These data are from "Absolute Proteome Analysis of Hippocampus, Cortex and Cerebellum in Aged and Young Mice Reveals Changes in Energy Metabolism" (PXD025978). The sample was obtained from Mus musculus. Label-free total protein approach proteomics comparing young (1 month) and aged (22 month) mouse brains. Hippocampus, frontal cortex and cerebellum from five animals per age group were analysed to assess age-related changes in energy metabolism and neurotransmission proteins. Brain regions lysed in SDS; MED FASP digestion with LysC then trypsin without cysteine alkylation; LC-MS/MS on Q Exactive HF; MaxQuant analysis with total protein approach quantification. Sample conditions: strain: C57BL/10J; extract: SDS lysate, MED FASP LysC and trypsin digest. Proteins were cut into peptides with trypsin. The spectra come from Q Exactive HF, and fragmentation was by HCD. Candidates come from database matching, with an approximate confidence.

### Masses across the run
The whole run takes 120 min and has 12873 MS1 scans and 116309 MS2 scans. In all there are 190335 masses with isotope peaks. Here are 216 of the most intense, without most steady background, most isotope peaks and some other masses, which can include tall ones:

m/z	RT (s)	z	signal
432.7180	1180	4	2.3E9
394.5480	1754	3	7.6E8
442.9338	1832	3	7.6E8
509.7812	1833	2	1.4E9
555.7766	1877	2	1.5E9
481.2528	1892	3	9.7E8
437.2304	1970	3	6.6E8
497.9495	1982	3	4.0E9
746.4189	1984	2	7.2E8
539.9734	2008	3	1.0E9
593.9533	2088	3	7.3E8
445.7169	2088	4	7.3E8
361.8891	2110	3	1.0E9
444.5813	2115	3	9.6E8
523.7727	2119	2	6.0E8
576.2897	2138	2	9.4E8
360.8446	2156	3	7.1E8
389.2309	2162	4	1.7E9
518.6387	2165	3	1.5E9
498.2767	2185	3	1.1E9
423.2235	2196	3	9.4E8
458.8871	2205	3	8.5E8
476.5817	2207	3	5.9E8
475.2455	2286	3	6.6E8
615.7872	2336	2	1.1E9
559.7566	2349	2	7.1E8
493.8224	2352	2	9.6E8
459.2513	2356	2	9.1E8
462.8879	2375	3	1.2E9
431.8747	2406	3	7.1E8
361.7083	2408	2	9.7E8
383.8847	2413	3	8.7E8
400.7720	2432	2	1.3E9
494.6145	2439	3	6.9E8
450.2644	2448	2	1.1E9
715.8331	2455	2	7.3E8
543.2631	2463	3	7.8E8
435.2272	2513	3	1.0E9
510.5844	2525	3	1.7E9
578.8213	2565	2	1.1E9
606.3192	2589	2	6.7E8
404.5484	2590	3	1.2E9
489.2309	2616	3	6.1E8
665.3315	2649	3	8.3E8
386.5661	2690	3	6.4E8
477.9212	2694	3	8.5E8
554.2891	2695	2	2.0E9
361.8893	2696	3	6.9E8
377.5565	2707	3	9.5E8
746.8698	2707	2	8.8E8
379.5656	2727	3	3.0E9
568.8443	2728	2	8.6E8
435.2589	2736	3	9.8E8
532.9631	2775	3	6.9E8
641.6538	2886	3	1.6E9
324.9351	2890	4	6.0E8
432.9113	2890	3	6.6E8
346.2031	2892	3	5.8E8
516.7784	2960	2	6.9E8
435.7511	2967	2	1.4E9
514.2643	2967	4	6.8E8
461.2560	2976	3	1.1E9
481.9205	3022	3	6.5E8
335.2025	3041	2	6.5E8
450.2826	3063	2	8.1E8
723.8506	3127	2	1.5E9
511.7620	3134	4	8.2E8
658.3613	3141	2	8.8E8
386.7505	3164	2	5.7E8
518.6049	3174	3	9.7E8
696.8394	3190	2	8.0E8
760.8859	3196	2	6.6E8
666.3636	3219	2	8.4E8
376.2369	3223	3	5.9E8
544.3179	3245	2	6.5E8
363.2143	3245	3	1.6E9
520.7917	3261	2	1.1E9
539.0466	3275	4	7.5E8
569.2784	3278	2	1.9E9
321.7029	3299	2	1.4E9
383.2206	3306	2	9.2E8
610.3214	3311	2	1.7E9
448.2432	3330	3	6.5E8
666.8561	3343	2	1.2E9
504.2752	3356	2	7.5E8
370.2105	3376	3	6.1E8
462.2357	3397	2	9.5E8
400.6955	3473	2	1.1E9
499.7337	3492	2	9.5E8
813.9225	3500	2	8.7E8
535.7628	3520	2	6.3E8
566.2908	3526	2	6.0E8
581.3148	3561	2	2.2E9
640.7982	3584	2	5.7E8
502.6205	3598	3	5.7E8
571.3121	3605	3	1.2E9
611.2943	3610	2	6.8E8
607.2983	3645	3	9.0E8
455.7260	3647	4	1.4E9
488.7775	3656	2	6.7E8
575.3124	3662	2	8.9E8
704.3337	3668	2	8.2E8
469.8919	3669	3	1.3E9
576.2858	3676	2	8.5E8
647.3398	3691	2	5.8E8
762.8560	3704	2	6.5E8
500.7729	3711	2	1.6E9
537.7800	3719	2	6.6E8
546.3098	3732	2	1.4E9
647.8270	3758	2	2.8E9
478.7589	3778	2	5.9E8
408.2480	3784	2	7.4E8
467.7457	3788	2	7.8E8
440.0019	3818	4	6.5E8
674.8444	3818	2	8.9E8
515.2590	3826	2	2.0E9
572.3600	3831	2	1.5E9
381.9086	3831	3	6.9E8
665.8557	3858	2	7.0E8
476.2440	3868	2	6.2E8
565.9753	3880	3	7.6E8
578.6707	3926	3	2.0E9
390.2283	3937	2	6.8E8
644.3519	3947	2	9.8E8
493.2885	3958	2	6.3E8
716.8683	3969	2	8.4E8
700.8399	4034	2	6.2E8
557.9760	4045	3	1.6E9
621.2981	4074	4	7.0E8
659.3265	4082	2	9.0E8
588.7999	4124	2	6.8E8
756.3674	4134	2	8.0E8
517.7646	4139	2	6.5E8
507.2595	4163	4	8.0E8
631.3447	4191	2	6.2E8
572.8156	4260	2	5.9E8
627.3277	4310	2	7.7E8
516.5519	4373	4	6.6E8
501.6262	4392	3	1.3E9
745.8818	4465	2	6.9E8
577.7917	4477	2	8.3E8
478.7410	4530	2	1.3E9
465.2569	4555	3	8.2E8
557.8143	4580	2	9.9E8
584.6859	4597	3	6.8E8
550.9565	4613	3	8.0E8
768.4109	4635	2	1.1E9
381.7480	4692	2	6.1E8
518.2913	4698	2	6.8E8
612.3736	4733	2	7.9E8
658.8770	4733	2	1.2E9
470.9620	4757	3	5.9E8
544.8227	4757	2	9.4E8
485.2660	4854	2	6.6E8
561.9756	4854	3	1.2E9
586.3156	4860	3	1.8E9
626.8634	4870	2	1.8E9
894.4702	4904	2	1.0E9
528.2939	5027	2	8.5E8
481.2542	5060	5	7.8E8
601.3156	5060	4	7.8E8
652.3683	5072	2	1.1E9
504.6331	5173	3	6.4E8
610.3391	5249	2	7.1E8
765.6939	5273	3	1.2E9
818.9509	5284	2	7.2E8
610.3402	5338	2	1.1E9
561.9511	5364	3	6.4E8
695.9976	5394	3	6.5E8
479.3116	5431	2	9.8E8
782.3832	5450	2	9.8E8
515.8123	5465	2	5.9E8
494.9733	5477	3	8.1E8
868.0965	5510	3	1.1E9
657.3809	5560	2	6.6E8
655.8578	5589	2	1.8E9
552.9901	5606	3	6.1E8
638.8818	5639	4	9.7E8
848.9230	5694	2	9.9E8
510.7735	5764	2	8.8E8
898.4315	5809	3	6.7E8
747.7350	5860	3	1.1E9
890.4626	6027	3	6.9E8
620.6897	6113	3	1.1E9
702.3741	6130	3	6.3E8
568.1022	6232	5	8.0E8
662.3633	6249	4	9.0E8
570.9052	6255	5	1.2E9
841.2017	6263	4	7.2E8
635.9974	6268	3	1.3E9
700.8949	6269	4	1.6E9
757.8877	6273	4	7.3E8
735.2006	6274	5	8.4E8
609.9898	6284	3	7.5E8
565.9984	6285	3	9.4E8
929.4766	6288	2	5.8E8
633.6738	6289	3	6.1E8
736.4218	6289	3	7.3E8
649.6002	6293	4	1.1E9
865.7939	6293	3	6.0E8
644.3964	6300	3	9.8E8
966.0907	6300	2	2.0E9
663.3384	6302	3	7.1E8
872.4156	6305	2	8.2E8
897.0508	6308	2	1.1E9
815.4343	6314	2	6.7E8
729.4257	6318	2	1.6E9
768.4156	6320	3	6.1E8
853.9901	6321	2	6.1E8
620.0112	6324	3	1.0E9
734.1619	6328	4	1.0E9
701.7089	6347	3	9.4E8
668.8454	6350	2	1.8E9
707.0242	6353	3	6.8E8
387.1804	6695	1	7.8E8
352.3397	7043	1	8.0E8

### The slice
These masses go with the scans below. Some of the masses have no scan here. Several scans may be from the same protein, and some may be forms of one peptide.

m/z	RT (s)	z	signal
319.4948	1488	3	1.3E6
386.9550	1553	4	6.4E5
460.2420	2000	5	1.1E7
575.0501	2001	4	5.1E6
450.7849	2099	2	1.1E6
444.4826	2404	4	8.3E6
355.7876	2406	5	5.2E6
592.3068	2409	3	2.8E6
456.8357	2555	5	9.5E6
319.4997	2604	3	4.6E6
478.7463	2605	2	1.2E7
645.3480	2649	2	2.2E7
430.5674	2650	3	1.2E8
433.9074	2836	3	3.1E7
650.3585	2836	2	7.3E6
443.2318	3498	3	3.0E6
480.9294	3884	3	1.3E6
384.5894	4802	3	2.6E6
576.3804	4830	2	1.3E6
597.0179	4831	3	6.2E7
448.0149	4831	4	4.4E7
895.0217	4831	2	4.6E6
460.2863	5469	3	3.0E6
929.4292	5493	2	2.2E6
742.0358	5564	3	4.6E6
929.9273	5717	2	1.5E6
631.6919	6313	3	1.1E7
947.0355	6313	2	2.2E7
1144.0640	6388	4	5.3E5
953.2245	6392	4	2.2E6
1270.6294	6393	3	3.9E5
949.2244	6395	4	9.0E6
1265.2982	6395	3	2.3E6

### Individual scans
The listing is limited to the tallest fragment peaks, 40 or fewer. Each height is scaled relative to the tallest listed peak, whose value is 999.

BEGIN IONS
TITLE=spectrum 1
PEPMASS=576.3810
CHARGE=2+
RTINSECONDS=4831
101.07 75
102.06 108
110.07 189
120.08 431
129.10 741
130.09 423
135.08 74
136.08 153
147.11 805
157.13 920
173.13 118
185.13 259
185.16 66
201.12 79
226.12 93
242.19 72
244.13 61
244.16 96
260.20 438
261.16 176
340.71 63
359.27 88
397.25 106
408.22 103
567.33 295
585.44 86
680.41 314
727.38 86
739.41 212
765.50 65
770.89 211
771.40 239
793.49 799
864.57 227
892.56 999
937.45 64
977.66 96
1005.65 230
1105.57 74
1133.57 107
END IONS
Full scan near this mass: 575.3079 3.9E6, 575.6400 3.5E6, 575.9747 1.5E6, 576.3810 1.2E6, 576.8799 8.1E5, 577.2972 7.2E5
Proposed peptide: PRVVDLLVIK
Conf.: confident, 99%
Annotation:
| m/z | ion |
|---|---|
| 147.11 | y1 |
| 260.20 | y2 |
| 359.27 | y3 |
| 585.44 | y5 |
| 567.33 | b5 |
| 680.41 | b6 |
| 340.71 | b6²⁺ |
| 793.49 | b7 |
| 397.25 | b7²⁺ |
| 892.56 | b8 |
| 1005.65 | b9 |
| 129.10 | y1-H2O |
| 130.09 | y1-NH3 |
| 242.19 | y2-H2O |
| 765.50 | a7 |
| 864.57 | a8 |
| 977.66 | a9 |

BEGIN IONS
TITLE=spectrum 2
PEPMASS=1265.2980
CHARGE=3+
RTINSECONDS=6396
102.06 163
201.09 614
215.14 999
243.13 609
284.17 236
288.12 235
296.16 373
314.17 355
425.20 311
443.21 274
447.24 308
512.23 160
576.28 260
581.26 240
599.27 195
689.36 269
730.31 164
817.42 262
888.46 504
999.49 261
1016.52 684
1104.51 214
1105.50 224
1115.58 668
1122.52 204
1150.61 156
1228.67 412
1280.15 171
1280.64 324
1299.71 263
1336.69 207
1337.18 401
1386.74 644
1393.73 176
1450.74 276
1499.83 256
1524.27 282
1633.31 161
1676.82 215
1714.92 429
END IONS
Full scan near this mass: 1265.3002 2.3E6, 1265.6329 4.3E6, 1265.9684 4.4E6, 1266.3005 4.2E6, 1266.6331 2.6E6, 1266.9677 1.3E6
Proposed peptide: EIAESSMFNLLEMDIEQVSQLSALVQAQLEYHK
Conf.: confident, 99%
Annotation:
| m/z | ion |
|---|---|
| 284.17 | y2 |
| 447.24 | y3 |
| 576.28 | y4 |
| 689.36 | y5 |
| 817.42 | y6 |
| 888.46 | y7 |
| 1016.52 | y8 |
| 1115.58 | y9 |
| 1228.67 | y10 |
| 1299.71 | y11 |
| 1386.74 | y12 |
| 1499.83 | y13 |
| 1714.92 | y15 |
| 1280.15 | y22²⁺ |
| 1336.69 | y23²⁺ |
| 243.13 | b2 |
| 314.17 | b3 |
| 443.21 | b4 |
| 1122.52 | b10 |
| 999.49 | y8-NH3 |
| 296.16 | b3-H2O |
| 425.20 | b4-H2O |
| 512.23 | b5-H2O |
| 599.27 | b6-H2O |
| 730.31 | b7-H2O |
| 1104.51 | b10-H2O |
| 102.06 | a1 |
| 215.14 | a2 |
| 201.09 | AE internal |
| 288.12 | AES internal |
| 1105.50 | b10-H2O M+1 |
| 1280.64 | y22²⁺ M+1 |
| 1337.18 | y23²⁺ M+1 |

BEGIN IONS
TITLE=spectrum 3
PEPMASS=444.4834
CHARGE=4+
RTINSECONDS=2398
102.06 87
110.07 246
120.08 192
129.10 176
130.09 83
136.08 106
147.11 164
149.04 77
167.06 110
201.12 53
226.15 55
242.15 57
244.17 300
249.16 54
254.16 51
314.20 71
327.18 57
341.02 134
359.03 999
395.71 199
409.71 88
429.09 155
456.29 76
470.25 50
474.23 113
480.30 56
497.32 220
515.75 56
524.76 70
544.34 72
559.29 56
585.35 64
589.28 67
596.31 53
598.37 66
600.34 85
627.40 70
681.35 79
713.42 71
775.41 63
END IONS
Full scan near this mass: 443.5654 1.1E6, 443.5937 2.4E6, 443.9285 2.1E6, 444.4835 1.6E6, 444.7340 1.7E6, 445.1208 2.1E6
Proposed peptide: VMRFFHETETPRPK
Conf.: confident, 99%
Annotation:
| m/z | ion |
|---|---|
| 147.11 | y1 |
| 244.17 | y2 |
| 497.32 | y4 |
| 249.16 | y4²⁺ |
| 598.37 | y5 |
| 559.29 | y13³⁺ |
| 681.35 | b5 |
| 409.71 | b6²⁺ |
| 474.23 | b7²⁺ |
| 524.76 | b8²⁺ |
| 589.28 | b9²⁺ |
| 129.10 | y1-H2O |
| 130.09 | y1-NH3 |
| 226.15 | y2-H2O |
| 480.30 | y4-NH3 |
| 515.75 | b8-H2O²⁺ |
| 254.16 | PR internal |
| 102.06 | imm. E |
| 110.07 | imm. H |
| 120.08 | imm. F |

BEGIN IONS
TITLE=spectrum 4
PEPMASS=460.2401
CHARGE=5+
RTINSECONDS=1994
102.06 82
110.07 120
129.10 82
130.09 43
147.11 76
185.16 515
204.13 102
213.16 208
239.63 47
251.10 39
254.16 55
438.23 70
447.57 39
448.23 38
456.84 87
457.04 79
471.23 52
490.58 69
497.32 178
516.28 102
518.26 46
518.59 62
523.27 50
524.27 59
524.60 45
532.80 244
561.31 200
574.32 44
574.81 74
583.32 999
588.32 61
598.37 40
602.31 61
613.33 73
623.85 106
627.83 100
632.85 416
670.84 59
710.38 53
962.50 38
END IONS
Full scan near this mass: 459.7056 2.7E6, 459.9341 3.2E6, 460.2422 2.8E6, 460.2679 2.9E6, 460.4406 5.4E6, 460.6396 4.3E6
Relative to scan 3, this peptide measures about 522.26 Da heavier. Recurring here: scan 3's y1, y4 and y5. Moved by the same mass, divided by the ion's charge: that scan's b6²⁺ to 670.84 (b10²⁺ here).
Proposed peptide: QRTHVMRFFHETETPRPK
Conf.: fairly confident, 90%
Annotation:
| m/z | ion |
|---|---|
| 147.11 | y1 |
| 497.32 | y4 |
| 598.37 | y5 |
| 523.27 | b4 |
| 602.31 | b9²⁺ |
| 670.84 | b10²⁺ |
| 447.57 | b10³⁺ |
| 490.58 | b11³⁺ |
| 129.10 | y1-H2O |
| 130.09 | y1-NH3 |
| 710.38 | y6-NH3 |
| 456.84 | p-NH3⁵⁺ |
| 102.06 | imm. E |
| 110.07 | imm. H |
| 457.04 | p-NH3⁵⁺ M+1 |

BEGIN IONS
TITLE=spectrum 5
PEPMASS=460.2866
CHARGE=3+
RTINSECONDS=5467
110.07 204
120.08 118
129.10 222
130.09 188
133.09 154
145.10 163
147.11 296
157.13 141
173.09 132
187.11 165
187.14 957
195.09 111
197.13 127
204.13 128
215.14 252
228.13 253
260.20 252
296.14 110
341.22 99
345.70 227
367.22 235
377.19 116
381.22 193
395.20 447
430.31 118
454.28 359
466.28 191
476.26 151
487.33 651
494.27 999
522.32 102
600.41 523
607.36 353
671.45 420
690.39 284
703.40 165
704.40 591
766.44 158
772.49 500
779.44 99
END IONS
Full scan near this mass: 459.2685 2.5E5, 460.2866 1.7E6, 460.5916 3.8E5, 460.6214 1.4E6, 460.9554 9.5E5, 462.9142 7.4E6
Proposed peptide: HGTVVLTALGGILK
Conf.: confident, 99%
Annotation:
| m/z | ion |
|---|---|
| 147.11 | y1 |
| 260.20 | y2 |
| 187.14 | y3²⁺ |
| 430.31 | y4 |
| 487.33 | y5 |
| 600.41 | y6 |
| 671.45 | y7 |
| 772.49 | y8 |
| 195.09 | b2 |
| 296.14 | b3 |
| 395.20 | b4 |
| 494.27 | b5 |
| 607.36 | b6 |
| 779.44 | b8 |
| 129.10 | y1-H2O |
| 130.09 | y1-NH3 |
| 377.19 | b4-H2O |
| 476.26 | b5-H2O |
| 690.39 | b7-H2O |
| 345.70 | b7-H2O²⁺ |
| 381.22 | b8-H2O²⁺ |
| 466.28 | b10-H2O²⁺ |
| 454.28 | p-H2O³⁺ |
| 145.10 | TA-CO internal |
| 173.09 | TA internal |
| 197.13 | LT-H2O internal |
| 215.14 | LT internal |
| 228.13 | LGG internal |
| 341.22 | LGGI internal |
| 110.07 | imm. H |

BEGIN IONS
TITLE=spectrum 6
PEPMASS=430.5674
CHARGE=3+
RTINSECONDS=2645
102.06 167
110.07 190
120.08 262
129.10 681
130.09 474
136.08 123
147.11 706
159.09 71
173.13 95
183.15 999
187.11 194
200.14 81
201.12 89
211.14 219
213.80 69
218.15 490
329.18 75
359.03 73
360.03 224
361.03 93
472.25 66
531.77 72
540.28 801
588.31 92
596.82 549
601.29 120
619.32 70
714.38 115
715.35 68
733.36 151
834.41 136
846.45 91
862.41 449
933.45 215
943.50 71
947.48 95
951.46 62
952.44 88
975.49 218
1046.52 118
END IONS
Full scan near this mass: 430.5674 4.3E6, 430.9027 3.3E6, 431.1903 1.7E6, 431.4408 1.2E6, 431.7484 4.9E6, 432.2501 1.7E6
Proposed peptide: PIFSRDLNEAK
Conf.: confident, 99%
Annotation:
| m/z | ion |
|---|---|
| 147.11 | y1 |
| 218.15 | y2 |
| 540.28 | y9²⁺ |
| 596.82 | y10²⁺ |
| 211.14 | b2 |
| 943.50 | b8 |
| 472.25 | b8²⁺ |
| 129.10 | y1-H2O |
| 130.09 | y1-NH3 |
| 200.14 | y2-H2O |
| 201.12 | y2-NH3 |
| 329.18 | y3-H2O |
| 531.77 | y9-NH3²⁺ |
| 588.31 | y10-NH3²⁺ |
| 183.15 | a2 |
| 102.06 | imm. E |
| 120.08 | imm. F |

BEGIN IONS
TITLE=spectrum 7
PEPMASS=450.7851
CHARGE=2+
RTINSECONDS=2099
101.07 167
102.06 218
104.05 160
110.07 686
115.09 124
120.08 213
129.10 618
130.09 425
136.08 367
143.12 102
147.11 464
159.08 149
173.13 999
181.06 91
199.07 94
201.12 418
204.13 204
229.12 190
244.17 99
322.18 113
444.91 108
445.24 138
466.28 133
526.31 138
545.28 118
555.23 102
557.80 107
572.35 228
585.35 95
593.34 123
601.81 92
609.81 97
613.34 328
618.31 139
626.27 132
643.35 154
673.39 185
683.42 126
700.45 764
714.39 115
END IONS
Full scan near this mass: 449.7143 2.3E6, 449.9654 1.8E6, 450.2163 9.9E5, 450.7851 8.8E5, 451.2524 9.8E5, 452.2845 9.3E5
Proposed peptide: SINVRLAK
Conf.: tentative, 40%
Alternative assignments: another sequence or form (tentative, 60%)
Annotation:
| m/z | ion |
|---|---|
| 147.11 | y1 |
| 700.45 | y6 |
| 201.12 | b2 |
| 683.42 | b6 |
| 129.10 | y1-H2O |
| 130.09 | y1-NH3 |
| 173.13 | a2 |

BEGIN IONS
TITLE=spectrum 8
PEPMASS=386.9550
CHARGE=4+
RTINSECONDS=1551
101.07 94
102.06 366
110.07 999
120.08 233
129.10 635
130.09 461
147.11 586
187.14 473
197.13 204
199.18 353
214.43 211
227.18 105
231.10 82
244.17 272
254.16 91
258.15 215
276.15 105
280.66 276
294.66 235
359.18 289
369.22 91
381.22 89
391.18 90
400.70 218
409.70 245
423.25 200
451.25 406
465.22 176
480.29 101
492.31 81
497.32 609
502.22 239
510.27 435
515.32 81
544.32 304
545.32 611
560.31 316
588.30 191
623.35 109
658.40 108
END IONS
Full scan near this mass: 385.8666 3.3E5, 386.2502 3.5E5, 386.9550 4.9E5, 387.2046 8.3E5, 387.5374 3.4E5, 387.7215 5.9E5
Against scan 3, the neutral mass is about 230.11 Da lighter. Recurring here: that scan's y1, y2 and y4. Moved by the same mass, divided by the ion's charge: that scan's b5 to 451.25 (b3 here), b6²⁺ to 294.66 (b4²⁺ here), b7²⁺ to 359.18 (b5²⁺ here), b8²⁺ to 409.70 (b6²⁺ here).
Proposed peptide: RFFHETETPRPK
Conf.: confident, 99%
Annotation:
| m/z | ion |
|---|---|
| 147.11 | y1 |
| 244.17 | y2 |
| 497.32 | y4 |
| 451.25 | b3 |
| 588.30 | b4 |
| 294.66 | b4²⁺ |
| 359.18 | b5²⁺ |
| 409.70 | b6²⁺ |
| 129.10 | y1-H2O |
| 130.09 | y1-NH3 |
| 480.29 | y4-NH3 |
| 400.70 | b6-H2O²⁺ |
| 465.22 | b7-H2O²⁺ |
| 423.25 | a3 |
| 231.10 | ET internal |
| 254.16 | PR internal |
| 102.06 | imm. E |
| 110.07 | imm. H |
| 120.08 | imm. F |

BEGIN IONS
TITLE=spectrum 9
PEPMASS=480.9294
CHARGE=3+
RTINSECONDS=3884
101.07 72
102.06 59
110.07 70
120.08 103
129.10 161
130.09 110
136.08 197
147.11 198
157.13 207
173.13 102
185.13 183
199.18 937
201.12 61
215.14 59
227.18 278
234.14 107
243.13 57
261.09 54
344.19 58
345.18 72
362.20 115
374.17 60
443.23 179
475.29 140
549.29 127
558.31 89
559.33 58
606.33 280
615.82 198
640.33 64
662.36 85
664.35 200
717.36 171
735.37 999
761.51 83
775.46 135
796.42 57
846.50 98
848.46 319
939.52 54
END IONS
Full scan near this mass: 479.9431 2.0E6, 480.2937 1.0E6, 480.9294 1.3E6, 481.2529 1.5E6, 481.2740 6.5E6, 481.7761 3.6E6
Proposed peptide: IPDEELRQALEK
Conf.: fairly confident, 90%
Annotation:
| m/z | ion |
|---|---|
| 147.11 | y1 |
| 558.31 | y9²⁺ |
| 615.82 | y10²⁺ |
| 664.35 | y11²⁺ |
| 443.23 | y11³⁺ |
| 129.10 | y1-H2O |
| 130.09 | y1-NH3 |
| 101.07 | imm. Q |
| 102.06 | imm. E |

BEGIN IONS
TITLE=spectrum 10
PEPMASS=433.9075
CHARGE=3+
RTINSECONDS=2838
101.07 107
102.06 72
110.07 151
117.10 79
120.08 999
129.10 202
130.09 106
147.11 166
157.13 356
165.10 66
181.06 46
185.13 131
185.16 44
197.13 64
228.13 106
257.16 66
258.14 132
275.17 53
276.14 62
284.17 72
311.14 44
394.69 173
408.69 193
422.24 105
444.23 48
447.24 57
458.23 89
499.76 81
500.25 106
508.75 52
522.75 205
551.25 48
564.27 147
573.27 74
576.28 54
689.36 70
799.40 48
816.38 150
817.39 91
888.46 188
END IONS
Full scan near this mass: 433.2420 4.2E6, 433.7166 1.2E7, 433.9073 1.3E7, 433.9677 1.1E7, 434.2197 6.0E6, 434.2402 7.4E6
Relative to scan 2, this peptide measures about 2494.17 Da lighter. Shared peaks include scan 2's y2, y3, y4, y5 and y7.
Proposed peptide: ALVQAQLEYHK
Conf.: confident, 99%
Annotation:
| m/z | ion |
|---|---|
| 147.11 | y1 |
| 284.17 | y2 |
| 447.24 | y3 |
| 576.28 | y4 |
| 689.36 | y5 |
| 888.46 | y7 |
| 185.13 | b2 |
| 129.10 | y1-H2O |
| 130.09 | y1-NH3 |
| 499.76 | y8-H2O²⁺ |
| 500.25 | y8-NH3²⁺ |
| 157.13 | a2 |
| 101.07 | imm. Q |
| 102.06 | imm. E |
| 110.07 | imm. H |

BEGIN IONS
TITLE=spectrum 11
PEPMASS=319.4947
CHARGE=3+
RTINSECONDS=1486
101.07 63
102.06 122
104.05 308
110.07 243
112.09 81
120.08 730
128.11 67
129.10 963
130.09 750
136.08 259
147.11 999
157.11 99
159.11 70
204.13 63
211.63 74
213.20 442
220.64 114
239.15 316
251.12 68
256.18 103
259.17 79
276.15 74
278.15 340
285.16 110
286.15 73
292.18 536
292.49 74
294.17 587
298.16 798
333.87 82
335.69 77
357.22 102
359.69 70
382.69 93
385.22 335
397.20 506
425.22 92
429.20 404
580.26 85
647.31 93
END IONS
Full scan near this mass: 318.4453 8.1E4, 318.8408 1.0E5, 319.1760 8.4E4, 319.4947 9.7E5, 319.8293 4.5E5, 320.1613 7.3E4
Proposed peptide: VREM(+15.99)FMK
Conf.: confident, 99%
Annotation:
| m/z | ion |
|---|---|
| 147.11 | y1 |
| 278.15 | y2 |
| 425.22 | y3 |
| 429.20 | y6²⁺ |
| 256.18 | b2 |
| 385.22 | b3 |
| 129.10 | y1-H2O |
| 130.09 | y1-NH3 |
| 397.20 | y6-CH4SO²⁺ |
| 239.15 | b2-NH3 |
| 120.08 | b2-NH3²⁺ |
| 357.22 | a3 |
| 298.16 | p-CH4SO³⁺ |
| 286.15 | RE internal |
| 102.06 | imm. E |
| 104.05 | imm. M |
| 112.09 | imm. R-NH3 |

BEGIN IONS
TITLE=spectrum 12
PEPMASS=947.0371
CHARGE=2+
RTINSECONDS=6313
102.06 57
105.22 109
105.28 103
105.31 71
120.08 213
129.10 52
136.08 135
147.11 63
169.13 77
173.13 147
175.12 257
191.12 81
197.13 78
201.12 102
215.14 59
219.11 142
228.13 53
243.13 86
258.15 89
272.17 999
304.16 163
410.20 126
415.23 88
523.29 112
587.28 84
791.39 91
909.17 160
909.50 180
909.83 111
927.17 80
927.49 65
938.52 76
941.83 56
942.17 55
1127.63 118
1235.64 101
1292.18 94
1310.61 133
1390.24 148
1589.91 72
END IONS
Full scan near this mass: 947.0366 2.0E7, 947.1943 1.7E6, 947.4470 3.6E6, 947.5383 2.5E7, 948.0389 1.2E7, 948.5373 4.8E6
Proposed peptide: (-17.03)-QAVQILQQVTVRLEER
Conf.: fairly confident, 90%
Annotation:
| m/z | ion |
|---|---|
| 175.12 | y1 |
| 304.16 | y2 |
| 410.20 | b4 |
| 523.29 | b5 |
| 1589.91 | b14 |
| 938.52 | p-NH3²⁺ |
| 102.06 | imm. E |

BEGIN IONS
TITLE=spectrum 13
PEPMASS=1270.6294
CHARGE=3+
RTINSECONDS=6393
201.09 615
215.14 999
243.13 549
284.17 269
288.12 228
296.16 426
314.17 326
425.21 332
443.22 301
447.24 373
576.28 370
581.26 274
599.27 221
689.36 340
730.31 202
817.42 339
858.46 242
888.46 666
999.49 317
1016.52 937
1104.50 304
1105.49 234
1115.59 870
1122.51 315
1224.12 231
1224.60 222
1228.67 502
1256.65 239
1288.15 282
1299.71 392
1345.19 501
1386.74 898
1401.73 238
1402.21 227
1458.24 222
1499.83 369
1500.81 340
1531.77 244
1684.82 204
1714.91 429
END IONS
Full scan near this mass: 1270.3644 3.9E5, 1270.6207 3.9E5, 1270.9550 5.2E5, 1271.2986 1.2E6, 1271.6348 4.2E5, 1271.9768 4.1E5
Relative to scan 2, this peptide measures about 15.99 Da heavier. The peaks in common include scan 2's y7, y8, y9, y10, y11, y12, y13 and y15. Shifted by that mass, divided by the ion's charge: scan 2's y22²⁺ to 1288.15.
Proposed peptide: EIAESSMFNLLEM(+15.99)DIEQVSQLSALVQAQLEYHK
Conf.: confident, 99%
Annotation:
| m/z | ion |
|---|---|
| 284.17 | y2 |
| 447.24 | y3 |
| 576.28 | y4 |
| 689.36 | y5 |
| 817.42 | y6 |
| 888.46 | y7 |
| 1016.52 | y8 |
| 1115.59 | y9 |
| 1228.67 | y10 |
| 1299.71 | y11 |
| 1386.74 | y12 |
| 1499.83 | y13 |
| 1714.91 | y15 |
| 1288.15 | y22²⁺ |
| 1458.24 | y25²⁺ |
| 1531.77 | y26²⁺ |
| 243.13 | b2 |
| 314.17 | b3 |
| 443.22 | b4 |
| 1122.51 | b10 |
| 999.49 | y8-NH3 |
| 296.16 | b3-H2O |
| 425.21 | b4-H2O |
| 599.27 | b6-H2O |
| 730.31 | b7-H2O |
| 1104.50 | b10-H2O |
| 1105.49 | b10-NH3 |
| 215.14 | a2 |
| 201.09 | AE internal |
| 288.12 | AES internal |

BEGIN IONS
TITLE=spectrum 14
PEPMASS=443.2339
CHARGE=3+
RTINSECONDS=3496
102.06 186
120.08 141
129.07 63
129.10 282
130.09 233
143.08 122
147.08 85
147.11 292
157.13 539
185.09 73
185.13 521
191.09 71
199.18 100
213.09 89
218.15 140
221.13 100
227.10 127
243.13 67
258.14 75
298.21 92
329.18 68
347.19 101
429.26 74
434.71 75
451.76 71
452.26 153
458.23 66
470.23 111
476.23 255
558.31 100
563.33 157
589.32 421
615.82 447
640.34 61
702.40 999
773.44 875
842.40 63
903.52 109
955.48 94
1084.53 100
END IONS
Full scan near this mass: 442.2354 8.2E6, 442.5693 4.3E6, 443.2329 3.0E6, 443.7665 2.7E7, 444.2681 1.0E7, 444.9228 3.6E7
Relative to scan 9, this peptide measures about 113.09 Da lighter. Recurring here: scan 9's y1, y9²⁺ and y10²⁺.
Proposed peptide: PDEELRQALEK
Conf.: confident, 99%
Annotation:
| m/z | ion |
|---|---|
| 147.11 | y1 |
| 429.26 | y7²⁺ |
| 558.31 | y9²⁺ |
| 615.82 | y10²⁺ |
| 213.09 | b2 |
| 434.71 | b7²⁺ |
| 470.23 | b8²⁺ |
| 129.10 | y1-H2O |
| 130.09 | y1-NH3 |
| 258.14 | y2-H2O |
| 185.09 | a2 |
| 102.06 | imm. E |

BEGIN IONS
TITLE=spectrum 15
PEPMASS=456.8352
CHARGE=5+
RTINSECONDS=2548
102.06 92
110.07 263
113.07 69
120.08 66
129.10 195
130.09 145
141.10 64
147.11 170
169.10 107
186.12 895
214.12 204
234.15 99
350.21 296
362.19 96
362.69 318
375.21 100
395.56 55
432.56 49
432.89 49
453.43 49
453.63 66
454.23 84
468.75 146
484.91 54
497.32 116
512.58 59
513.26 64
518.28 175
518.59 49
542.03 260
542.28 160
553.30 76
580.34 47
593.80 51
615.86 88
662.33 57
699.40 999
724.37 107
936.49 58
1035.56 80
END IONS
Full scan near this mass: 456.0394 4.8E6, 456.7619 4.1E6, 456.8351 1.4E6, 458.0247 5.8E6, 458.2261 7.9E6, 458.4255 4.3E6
Relative to scan 4, this peptide measures about 17.02 Da lighter. The peaks in common include scan 4's y1 and y4. Moved by the same mass, divided by the ion's charge: that scan's b9²⁺ to 593.80, b10²⁺ to 662.33, b11³⁺ to 484.91.
Proposed peptide: (-17.03)-QRTHVMRFFHETETPRPK
Conf.: fairly confident, 90%
Annotation:
| m/z | ion |
|---|---|
| 147.11 | y1 |
| 497.32 | y4 |
| 593.80 | b9²⁺ |
| 662.33 | b10²⁺ |
| 484.91 | b11³⁺ |
| 518.59 | b12³⁺ |
| 129.10 | y1-H2O |
| 130.09 | y1-NH3 |
| 453.43 | p-NH3⁵⁺ |
| 102.06 | imm. E |
| 110.07 | imm. H |
| 120.08 | imm. F |
| 453.63 | p-NH3⁵⁺ M+1 |

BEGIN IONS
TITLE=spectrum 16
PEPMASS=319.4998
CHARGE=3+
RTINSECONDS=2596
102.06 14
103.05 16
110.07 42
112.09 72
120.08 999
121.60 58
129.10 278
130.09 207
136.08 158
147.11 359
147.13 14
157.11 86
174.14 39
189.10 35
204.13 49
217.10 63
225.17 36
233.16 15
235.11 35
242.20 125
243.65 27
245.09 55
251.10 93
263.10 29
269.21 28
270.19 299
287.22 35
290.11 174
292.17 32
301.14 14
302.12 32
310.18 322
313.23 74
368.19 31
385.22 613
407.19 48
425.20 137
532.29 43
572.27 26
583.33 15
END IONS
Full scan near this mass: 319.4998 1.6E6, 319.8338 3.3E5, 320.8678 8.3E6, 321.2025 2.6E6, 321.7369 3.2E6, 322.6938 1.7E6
Proposed peptide: RLDFDYK
Conf.: confident, 99%
Annotation:
| m/z | ion |
|---|---|
| 147.11 | y1 |
| 310.18 | y2 |
| 425.20 | y3 |
| 572.27 | y4 |
| 270.19 | b2 |
| 385.22 | b3 |
| 532.29 | b4 |
| 129.10 | y1-H2O |
| 130.09 | y1-NH3 |
| 292.17 | y2-H2O |
| 407.19 | y3-H2O |
| 368.19 | b3-NH3 |
| 242.20 | a2 |
| 235.11 | DF-CO internal |
| 263.10 | DF internal |
| 112.09 | imm. R-NH3 |
| 120.08 | imm. F |
| 136.08 | imm. Y |

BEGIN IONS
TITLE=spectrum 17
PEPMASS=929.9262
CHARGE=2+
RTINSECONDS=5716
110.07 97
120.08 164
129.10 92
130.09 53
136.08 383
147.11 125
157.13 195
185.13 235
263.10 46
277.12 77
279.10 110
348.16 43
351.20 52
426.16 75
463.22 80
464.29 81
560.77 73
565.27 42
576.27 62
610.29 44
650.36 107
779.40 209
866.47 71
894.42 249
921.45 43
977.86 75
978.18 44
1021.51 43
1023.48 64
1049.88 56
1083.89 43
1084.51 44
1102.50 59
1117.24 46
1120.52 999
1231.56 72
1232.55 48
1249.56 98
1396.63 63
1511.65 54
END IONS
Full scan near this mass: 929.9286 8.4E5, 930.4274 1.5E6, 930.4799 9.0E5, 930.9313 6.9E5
Proposed peptide: ALYDFEPEN(+0.98)EGELGFK
Conf.: confident, 99%
Annotation:
| m/z | ion |
|---|---|
| 147.11 | y1 |
| 351.20 | y3 |
| 464.29 | y4 |
| 650.36 | y6 |
| 779.40 | y7 |
| 894.42 | y8 |
| 1023.48 | y9 |
| 1120.52 | y10 |
| 560.77 | y10²⁺ |
| 1249.56 | y11 |
| 1396.63 | y12 |
| 1511.65 | y13 |
| 185.13 | b2 |
| 463.22 | b4 |
| 610.29 | b5 |
| 129.10 | y1-H2O |
| 130.09 | y1-NH3 |
| 1102.50 | y10-H2O |
| 1231.56 | y11-H2O |
| 1232.55 | y11-NH3 |
| 157.13 | a2 |
| 263.10 | DF internal |
| 277.12 | FE internal |
| 279.10 | YD internal |
| 120.08 | imm. F |
| 136.08 | imm. Y |

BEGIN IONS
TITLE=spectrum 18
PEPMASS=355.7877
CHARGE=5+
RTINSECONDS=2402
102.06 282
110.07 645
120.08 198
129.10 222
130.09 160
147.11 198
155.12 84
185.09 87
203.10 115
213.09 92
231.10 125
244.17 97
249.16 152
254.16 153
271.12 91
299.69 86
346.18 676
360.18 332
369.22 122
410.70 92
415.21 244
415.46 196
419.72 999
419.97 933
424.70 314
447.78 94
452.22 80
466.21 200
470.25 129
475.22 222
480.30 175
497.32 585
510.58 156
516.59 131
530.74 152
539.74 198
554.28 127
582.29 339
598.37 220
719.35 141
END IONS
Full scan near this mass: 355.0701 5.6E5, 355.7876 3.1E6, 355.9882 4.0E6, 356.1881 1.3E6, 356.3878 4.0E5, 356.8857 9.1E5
The same neutral mass as scan 3, in a different charge state and at about the same time. Shared peaks include that scan's y1, y2, y4, y4²⁺ and y5.
Proposed peptide: VMRFFHETETPRPK
Conf.: fairly confident, 85%
Alternative assignments: another sequence or form (doubtful, 15%)
Annotation:
| m/z | ion |
|---|---|
| 147.11 | y1 |
| 244.17 | y2 |
| 497.32 | y4 |
| 249.16 | y4²⁺ |
| 598.37 | y5 |
| 299.69 | y5²⁺ |
| 129.10 | y1-H2O |
| 130.09 | y1-NH3 |
| 480.30 | y4-NH3 |
| 470.25 | y8-H2O²⁺ |
| 582.29 | MRFF internal |
| 102.06 | imm. E |
| 110.07 | imm. H |
| 120.08 | imm. F |

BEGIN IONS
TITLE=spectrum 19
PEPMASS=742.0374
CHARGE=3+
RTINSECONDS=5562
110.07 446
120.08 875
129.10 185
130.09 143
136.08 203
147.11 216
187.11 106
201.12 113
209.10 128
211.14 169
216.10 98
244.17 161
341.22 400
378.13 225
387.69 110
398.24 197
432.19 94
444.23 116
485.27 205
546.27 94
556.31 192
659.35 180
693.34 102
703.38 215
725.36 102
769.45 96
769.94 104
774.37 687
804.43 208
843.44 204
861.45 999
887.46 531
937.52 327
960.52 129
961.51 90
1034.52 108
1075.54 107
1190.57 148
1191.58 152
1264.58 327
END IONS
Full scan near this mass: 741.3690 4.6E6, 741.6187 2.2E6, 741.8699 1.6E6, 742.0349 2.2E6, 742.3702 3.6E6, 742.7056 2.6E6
Proposed peptide: SSRSQLDLFDDVGTFASGPPK
Conf.: confident, 99%
Annotation:
| m/z | ion |
|---|---|
| 147.11 | y1 |
| 244.17 | y2 |
| 341.22 | y3 |
| 398.24 | y4 |
| 485.27 | y5 |
| 556.31 | y6 |
| 703.38 | y7 |
| 804.43 | y8 |
| 861.45 | y9 |
| 960.52 | y10 |
| 1075.54 | y11 |
| 1190.57 | y12 |
| 546.27 | b5 |
| 659.35 | b6 |
| 774.37 | b7 |
| 387.69 | b7²⁺ |
| 887.46 | b8 |
| 444.23 | b8²⁺ |
| 1034.52 | b9 |
| 1264.58 | b11 |
| 129.10 | y1-H2O |
| 130.09 | y1-NH3 |
| 843.44 | y9-H2O |
| 216.10 | SQ internal |
| 378.13 | FDD internal |
| 120.08 | imm. F |
| 1191.58 | y12 M+1 |

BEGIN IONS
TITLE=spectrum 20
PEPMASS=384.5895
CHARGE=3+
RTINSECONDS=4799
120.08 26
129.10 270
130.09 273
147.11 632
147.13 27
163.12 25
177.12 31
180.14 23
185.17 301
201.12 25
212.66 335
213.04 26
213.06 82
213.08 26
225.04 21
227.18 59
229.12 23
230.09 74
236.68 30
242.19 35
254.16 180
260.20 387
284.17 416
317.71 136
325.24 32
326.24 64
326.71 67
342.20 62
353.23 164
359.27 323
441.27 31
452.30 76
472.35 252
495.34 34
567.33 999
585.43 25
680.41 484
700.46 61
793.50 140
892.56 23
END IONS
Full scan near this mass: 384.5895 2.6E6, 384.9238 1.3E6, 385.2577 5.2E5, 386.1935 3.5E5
The same neutral mass as scan 1, in a different charge state. Recurring here: scan 1's b5, b6, b7, b8, y1, y2, y3 and y5.
Proposed peptide: PRVVDLLVIK
Conf.: confident, 99%
Annotation:
| m/z | ion |
|---|---|
| 147.11 | y1 |
| 260.20 | y2 |
| 359.27 | y3 |
| 180.14 | y3²⁺ |
| 472.35 | y4 |
| 236.68 | y4²⁺ |
| 585.43 | y5 |
| 700.46 | y6 |
| 254.16 | b2 |
| 353.23 | b3 |
| 177.12 | b3²⁺ |
| 452.30 | b4 |
| 567.33 | b5 |
| 284.17 | b5²⁺ |
| 680.41 | b6 |
| 793.50 | b7 |
| 892.56 | b8 |
| 129.10 | y1-H2O |
| 130.09 | y1-NH3 |
| 242.19 | y2-H2O |
| 325.24 | a3 |
| 201.12 | DL-CO internal |
| 227.18 | LL internal |
| 229.12 | DL internal |
| 326.24 | LLV internal |
| 342.20 | DLL internal |
| 441.27 | VDLL internal |

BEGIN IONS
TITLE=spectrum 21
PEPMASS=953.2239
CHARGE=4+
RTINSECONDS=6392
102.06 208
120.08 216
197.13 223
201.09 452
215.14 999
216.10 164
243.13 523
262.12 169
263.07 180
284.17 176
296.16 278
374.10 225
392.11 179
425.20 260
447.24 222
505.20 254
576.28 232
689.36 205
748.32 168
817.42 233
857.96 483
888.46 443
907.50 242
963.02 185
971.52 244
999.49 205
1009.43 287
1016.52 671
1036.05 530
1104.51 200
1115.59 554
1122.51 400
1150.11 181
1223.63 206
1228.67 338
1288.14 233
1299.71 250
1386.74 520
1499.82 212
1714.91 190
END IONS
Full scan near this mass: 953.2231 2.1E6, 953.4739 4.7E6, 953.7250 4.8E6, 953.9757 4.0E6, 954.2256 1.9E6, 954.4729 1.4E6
The same neutral mass as scan 13, at another charge and at about the same time. Recurring here: scan 13's y8, y9, y10, y11, y12, y13, y15 and y22²⁺.
Proposed peptide: EIAESSMFNLLEM(+15.99)DIEQVSQLSALVQAQLEYHK
Conf.: confident, 99%
Annotation:
| m/z | ion |
|---|---|
| 284.17 | y2 |
| 447.24 | y3 |
| 576.28 | y4 |
| 689.36 | y5 |
| 817.42 | y6 |
| 888.46 | y7 |
| 1016.52 | y8 |
| 1115.59 | y9 |
| 1228.67 | y10 |
| 1299.71 | y11 |
| 1386.74 | y12 |
| 1499.82 | y13 |
| 1714.91 | y15 |
| 857.96 | y15²⁺ |
| 907.50 | y16²⁺ |
| 971.52 | y17²⁺ |
| 1036.05 | y18²⁺ |
| 1150.11 | y20²⁺ |
| 1223.63 | y21²⁺ |
| 1288.14 | y22²⁺ |
| 243.13 | b2 |
| 748.32 | b7 |
| 1009.43 | b9 |
| 1122.51 | b10 |
| 999.49 | y8-NH3 |
| 963.02 | y17-NH3²⁺ |
| 296.16 | b3-H2O |
| 425.20 | b4-H2O |
| 1104.51 | b10-H2O |
| 102.06 | a1 |
| 215.14 | a2 |
| 201.09 | AE internal |
| 216.10 | SQ internal |
| 262.12 | FN internal |
| 263.07 | M(+15.99)D internal |
| 374.10 | EM(+15.99)D-H2O internal |
| 392.11 | EM(+15.99)D internal |
| 505.20 | LEM(+15.99)D internal |
| 120.08 | imm. F |

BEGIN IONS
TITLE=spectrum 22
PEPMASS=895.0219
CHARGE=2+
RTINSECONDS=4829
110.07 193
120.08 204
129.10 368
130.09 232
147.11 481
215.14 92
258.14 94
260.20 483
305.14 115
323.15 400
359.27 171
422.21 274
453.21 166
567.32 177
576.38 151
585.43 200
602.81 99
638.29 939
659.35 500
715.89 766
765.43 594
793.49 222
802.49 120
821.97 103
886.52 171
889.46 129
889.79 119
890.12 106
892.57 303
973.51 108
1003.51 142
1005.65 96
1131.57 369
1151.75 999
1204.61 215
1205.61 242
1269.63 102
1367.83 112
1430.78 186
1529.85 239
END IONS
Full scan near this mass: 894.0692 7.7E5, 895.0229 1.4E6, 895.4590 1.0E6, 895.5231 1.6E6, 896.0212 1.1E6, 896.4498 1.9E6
Against scan 1, the neutral mass is about 637.28 Da heavier. The two peak together, so the shorter may have broken off the longer in the ion source. The peaks in common include scan 1's y1, y2, y3 and y5. Shifted by that mass, divided by the ion's charge: scan 1's b5 to 1204.61 (b11 here), b6²⁺ to 659.35 (b12²⁺ here), b7 to 1430.78 (b13 here), b7²⁺ to 715.89 (b13²⁺ here), b8 to 1529.85 (b14 here).
Proposed peptide: NAHVTDPRVVDLLVIK
Conf.: confident, 99%
Annotation:
| m/z | ion |
|---|---|
| 147.11 | y1 |
| 260.20 | y2 |
| 359.27 | y3 |
| 585.43 | y5 |
| 1151.75 | y10 |
| 576.38 | y10²⁺ |
| 1367.83 | y12 |
| 323.15 | b3 |
| 422.21 | b4 |
| 638.29 | b6 |
| 1204.61 | b11 |
| 602.81 | b11²⁺ |
| 659.35 | b12²⁺ |
| 1430.78 | b13 |
| 715.89 | b13²⁺ |
| 1529.85 | b14 |
| 765.43 | b14²⁺ |
| 821.97 | b15²⁺ |
| 129.10 | y1-H2O |
| 130.09 | y1-NH3 |
| 305.14 | b3-H2O |
| 886.52 | p-NH3²⁺ |
| 453.21 | HVTD internal |
| 567.32 | PRVVD internal |
| 110.07 | imm. H |
| 1205.61 | b11 M+1 |

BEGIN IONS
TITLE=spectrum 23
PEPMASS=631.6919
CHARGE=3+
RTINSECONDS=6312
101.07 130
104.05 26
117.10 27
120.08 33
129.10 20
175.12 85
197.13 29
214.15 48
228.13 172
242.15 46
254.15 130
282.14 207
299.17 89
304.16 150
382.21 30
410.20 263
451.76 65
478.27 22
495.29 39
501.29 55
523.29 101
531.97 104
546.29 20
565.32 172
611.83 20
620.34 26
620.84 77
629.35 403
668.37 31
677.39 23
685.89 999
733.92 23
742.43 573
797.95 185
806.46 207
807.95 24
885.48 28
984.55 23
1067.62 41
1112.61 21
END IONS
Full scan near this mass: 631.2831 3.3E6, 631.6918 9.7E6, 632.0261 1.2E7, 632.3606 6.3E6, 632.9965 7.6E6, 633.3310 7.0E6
The same neutral mass as scan 12, at another charge and at about the same time. The peaks in common include that scan's b4, b5, y1 and y2.
Proposed peptide: (-17.03)-QAVQILQQVTVRLEER
Conf.: confident, 99%
Annotation:
| m/z | ion |
|---|---|
| 175.12 | y1 |
| 304.16 | y2 |
| 546.29 | y4 |
| 451.76 | y7²⁺ |
| 501.29 | y8²⁺ |
| 565.32 | y9²⁺ |
| 629.35 | y10²⁺ |
| 685.89 | y11²⁺ |
| 742.43 | y12²⁺ |
| 806.46 | y13²⁺ |
| 282.14 | b3 |
| 410.20 | b4 |
| 523.29 | b5 |
| 885.48 | y7-NH3 |
| 984.55 | y8-NH3 |
| 1112.61 | y9-NH3 |
| 620.34 | y10-H2O²⁺ |
| 620.84 | y10-NH3²⁺ |
| 733.92 | y12-NH3²⁺ |
| 797.95 | y13-NH3²⁺ |
| 254.15 | a3 |
| 382.21 | a4 |
| 495.29 | a5 |
| 214.15 | QI-CO internal |
| 228.13 | VQ internal |
| 242.15 | QI internal |
| 299.17 | AVQ internal |
| 101.07 | imm. Q |

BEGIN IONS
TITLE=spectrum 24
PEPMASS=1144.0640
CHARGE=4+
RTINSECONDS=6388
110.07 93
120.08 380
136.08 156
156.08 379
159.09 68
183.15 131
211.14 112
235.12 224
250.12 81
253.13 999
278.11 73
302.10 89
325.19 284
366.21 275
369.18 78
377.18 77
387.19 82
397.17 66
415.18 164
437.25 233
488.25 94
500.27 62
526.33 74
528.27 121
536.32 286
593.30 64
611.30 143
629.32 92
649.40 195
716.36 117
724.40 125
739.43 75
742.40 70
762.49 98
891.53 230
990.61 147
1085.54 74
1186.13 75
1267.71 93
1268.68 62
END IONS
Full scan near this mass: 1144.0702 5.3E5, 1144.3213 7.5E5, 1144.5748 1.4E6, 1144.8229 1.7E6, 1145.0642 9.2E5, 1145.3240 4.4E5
Proposed peptide: EGDIITLTNQIDENWYEGMLHGQSGFFPINYVEILVALPH
Conf.: fairly confident, 90%
Annotation:
| m/z | ion |
|---|---|
| 156.08 | y1 |
| 253.13 | y2 |
| 366.21 | y3 |
| 437.25 | y4 |
| 536.32 | y5 |
| 649.40 | y6 |
| 762.49 | y7 |
| 891.53 | y8 |
| 990.61 | y9 |
| 1267.71 | y11 |
| 739.43 | y13²⁺ |
| 302.10 | b3 |
| 415.18 | b4 |
| 528.27 | b5 |
| 629.32 | b6 |
| 742.40 | b7 |
| 1085.54 | b10 |
| 235.12 | y2-H2O |
| 397.17 | b4-H2O |
| 611.30 | b6-H2O |
| 724.40 | b7-H2O |
| 387.19 | a4 |
| 500.27 | a5 |
| 183.15 | PI-CO internal |
| 211.14 | PI internal |
| 250.12 | NY-CO internal |
| 278.11 | NY internal |
| 325.19 | PIN internal |
| 377.18 | NYV internal |
| 488.25 | PINY internal |
| 716.36 | PINYVE internal |
| 110.07 | imm. H |
| 120.08 | imm. F |
| 136.08 | imm. Y |
| 159.09 | imm. W |

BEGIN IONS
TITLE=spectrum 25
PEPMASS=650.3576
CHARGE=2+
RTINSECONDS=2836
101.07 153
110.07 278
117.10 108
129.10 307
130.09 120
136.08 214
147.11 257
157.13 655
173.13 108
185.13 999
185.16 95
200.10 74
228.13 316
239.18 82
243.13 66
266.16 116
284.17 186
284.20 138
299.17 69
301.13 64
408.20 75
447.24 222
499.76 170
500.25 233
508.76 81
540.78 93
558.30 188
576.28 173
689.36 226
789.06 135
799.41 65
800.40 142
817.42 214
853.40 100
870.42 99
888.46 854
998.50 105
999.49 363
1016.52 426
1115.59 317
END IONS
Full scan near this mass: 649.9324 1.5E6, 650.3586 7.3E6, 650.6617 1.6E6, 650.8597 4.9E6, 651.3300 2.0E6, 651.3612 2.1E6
Same neutral mass as scan 10, in a different charge state and at about the same time. Recurring here: that scan's b2, y1, y2, y3, y4, y5 and y7.
Proposed peptide: ALVQAQLEYHK
Conf.: confident, 99%
Annotation:
| m/z | ion |
|---|---|
| 147.11 | y1 |
| 284.17 | y2 |
| 447.24 | y3 |
| 576.28 | y4 |
| 689.36 | y5 |
| 817.42 | y6 |
| 888.46 | y7 |
| 1016.52 | y8 |
| 508.76 | y8²⁺ |
| 1115.59 | y9 |
| 558.30 | y9²⁺ |
| 185.13 | b2 |
| 284.20 | b3 |
| 129.10 | y1-H2O |
| 130.09 | y1-NH3 |
| 266.16 | y2-H2O |
| 799.41 | y6-H2O |
| 800.40 | y6-NH3 |
| 998.50 | y8-H2O |
| 999.49 | y8-NH3 |
| 499.76 | y8-H2O²⁺ |
| 500.25 | y8-NH3²⁺ |
| 157.13 | a2 |
| 200.10 | QA internal |
| 228.13 | VQ internal |
| 243.13 | LE internal |
| 299.17 | VQA internal |
| 301.13 | YH internal |
| 101.07 | imm. Q |
| 110.07 | imm. H |
| 136.08 | imm. Y |

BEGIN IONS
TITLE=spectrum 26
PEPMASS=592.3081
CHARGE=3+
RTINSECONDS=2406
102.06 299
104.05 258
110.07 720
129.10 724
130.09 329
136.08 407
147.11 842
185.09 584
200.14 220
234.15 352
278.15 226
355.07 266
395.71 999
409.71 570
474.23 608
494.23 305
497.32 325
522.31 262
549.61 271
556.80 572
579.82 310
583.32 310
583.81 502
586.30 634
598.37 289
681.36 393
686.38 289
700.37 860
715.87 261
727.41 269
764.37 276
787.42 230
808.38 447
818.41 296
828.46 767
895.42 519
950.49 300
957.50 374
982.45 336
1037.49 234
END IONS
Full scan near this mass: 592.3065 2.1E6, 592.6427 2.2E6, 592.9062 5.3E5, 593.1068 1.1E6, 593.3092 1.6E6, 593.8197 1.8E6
Same neutral mass as scan 18, at another charge and at about the same time. Recurring here: scan 18's y1, y4 and y5.
Proposed peptide: VMRFFHETETPRPK
Conf.: confident, 99%
Annotation:
| m/z | ion |
|---|---|
| 147.11 | y1 |
| 497.32 | y4 |
| 598.37 | y5 |
| 727.41 | y6 |
| 828.46 | y7 |
| 957.50 | y8 |
| 681.36 | b5 |
| 818.41 | b6 |
| 409.71 | b6²⁺ |
| 474.23 | b7²⁺ |
| 129.10 | y1-H2O |
| 130.09 | y1-NH3 |
| 586.30 | p-H2O³⁺ |
| 102.06 | imm. E |
| 104.05 | imm. M |
| 110.07 | imm. H |

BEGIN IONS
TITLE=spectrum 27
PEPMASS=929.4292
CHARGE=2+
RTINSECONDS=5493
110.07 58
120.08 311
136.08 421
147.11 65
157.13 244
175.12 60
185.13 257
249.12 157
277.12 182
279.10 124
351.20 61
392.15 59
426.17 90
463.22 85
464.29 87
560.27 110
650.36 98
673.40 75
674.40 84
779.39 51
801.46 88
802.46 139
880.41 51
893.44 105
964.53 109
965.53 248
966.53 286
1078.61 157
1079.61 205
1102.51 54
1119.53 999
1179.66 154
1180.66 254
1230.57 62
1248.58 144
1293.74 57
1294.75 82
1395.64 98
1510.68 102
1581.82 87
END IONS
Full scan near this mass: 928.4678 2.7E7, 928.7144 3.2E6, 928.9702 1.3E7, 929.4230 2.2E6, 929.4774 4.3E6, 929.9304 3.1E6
Relative to scan 17, this peptide measures about 0.99 Da lighter. Shared peaks include that scan's b2, b4, y1, y3, y4 and y7. Shifted by that mass, divided by the ion's charge: scan 17's y8 to 893.44, y10 to 1119.53, y10²⁺ to 560.27, y11 to 1248.58, y12 to 1395.64.
Proposed peptide: ALYDFEPENEGELGFK
Conf.: confident, 99%
Annotation:
| m/z | ion |
|---|---|
| 147.11 | y1 |
| 351.20 | y3 |
| 464.29 | y4 |
| 779.39 | y7 |
| 893.44 | y8 |
| 1119.53 | y10 |
| 560.27 | y10²⁺ |
| 1248.58 | y11 |
| 1395.64 | y12 |
| 1510.68 | y13 |
| 185.13 | b2 |
| 463.22 | b4 |
| 1102.51 | y10-NH3 |
| 1230.57 | y11-H2O |
| 157.13 | a2 |
| 249.12 | FE-CO internal |
| 277.12 | FE internal |
| 279.10 | YD internal |
| 392.15 | DFE internal |
| 426.17 | YDF internal |
| 120.08 | imm. F |
| 136.08 | imm. Y |

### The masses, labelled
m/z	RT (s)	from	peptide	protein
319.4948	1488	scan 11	VREM(+15.99)FMK	Ndufa6
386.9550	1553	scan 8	RFFHETETPRPK	Ndufa6
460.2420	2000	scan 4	QRTHVMRFFHETETPRPK	Ndufa6
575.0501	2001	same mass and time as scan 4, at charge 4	QRTHVMRFFHETETPRPK	Ndufa6
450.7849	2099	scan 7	SINVRLAK (only a guess)	Apool, if the peptide is right
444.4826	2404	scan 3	VMRFFHETETPRPK	Ndufa6
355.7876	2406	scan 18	VMRFFHETETPRPK	Ndufa6
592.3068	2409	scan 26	VMRFFHETETPRPK	Ndufa6
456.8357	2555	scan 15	(-17.03)-QRTHVMRFFHETETPRPK	Ndufa6
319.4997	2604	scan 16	RLDFDYK	Sh3gl2 (or a close relative)
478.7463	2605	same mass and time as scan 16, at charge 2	RLDFDYK	Sh3gl2 (or a close relative)
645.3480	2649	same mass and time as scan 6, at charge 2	PIFSRDLNEAK	Ndufa6
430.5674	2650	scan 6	PIFSRDLNEAK	Ndufa6
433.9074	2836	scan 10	ALVQAQLEYHK	Sh3gl2
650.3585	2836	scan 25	ALVQAQLEYHK	Sh3gl2
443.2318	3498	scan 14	PDEELRQALEK	Sh3gl2 (or a close relative)
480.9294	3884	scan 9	IPDEELRQALEK	Sh3gl2 (or a close relative)
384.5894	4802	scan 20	PRVVDLLVIK	Ndufa6
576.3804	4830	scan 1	PRVVDLLVIK	Ndufa6
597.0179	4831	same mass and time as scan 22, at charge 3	NAHVTDPRVVDLLVIK	Ndufa6
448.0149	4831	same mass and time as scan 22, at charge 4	NAHVTDPRVVDLLVIK	Ndufa6
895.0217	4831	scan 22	NAHVTDPRVVDLLVIK	Ndufa6
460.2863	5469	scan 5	HGTVVLTALGGILK	MB of Equus caballus, a contaminant
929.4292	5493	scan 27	ALYDFEPENEGELGFK	Sh3gl2
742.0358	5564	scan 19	SSRSQLDLFDDVGTFASGPPK	Arfgap2
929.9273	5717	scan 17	ALYDFEPEN(+0.98)EGELGFK	Sh3gl2
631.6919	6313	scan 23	(-17.03)-QAVQILQQVTVRLEER	Sh3gl2
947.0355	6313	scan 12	(-17.03)-QAVQILQQVTVRLEER	Sh3gl2
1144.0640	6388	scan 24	EGDIITLTNQIDENWYEGMLHGQSGFFPINYVEILVALPH	Sh3gl2
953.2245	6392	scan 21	EIAESSMFNLLEM(+15.99)DIEQVSQLSALVQAQLEYHK	Sh3gl2
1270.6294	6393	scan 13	EIAESSMFNLLEM(+15.99)DIEQVSQLSALVQAQLEYHK	Sh3gl2
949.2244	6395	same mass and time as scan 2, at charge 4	EIAESSMFNLLEMDIEQVSQLSALVQAQLEYHK	Sh3gl2
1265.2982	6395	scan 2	EIAESSMFNLLEMDIEQVSQLSALVQAQLEYHK	Sh3gl2

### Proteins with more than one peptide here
- Scans 1, 3, 4, 6, 8, 11, 15, 18, 20, 22 and 26: 7 peptides of NADH dehydrogenase [ubiquinone] 1 alpha subcomplex subunit 6 (Ndufa6, Q9CQZ5). These scans cover residues 22-32, 66-88 and 102-119 of its 131 residues.
- Scans 2, 9, 10, 12, 13, 14, 16, 17, 21, 23, 24, 25 and 27: 8 peptides of Endophilin-A1 (Sh3gl2, Q62420). These scans cover residues 165-171, 178-189, 195-243 and 297-352 of its 352 residues. 3 of the peptides could also come from a close relative.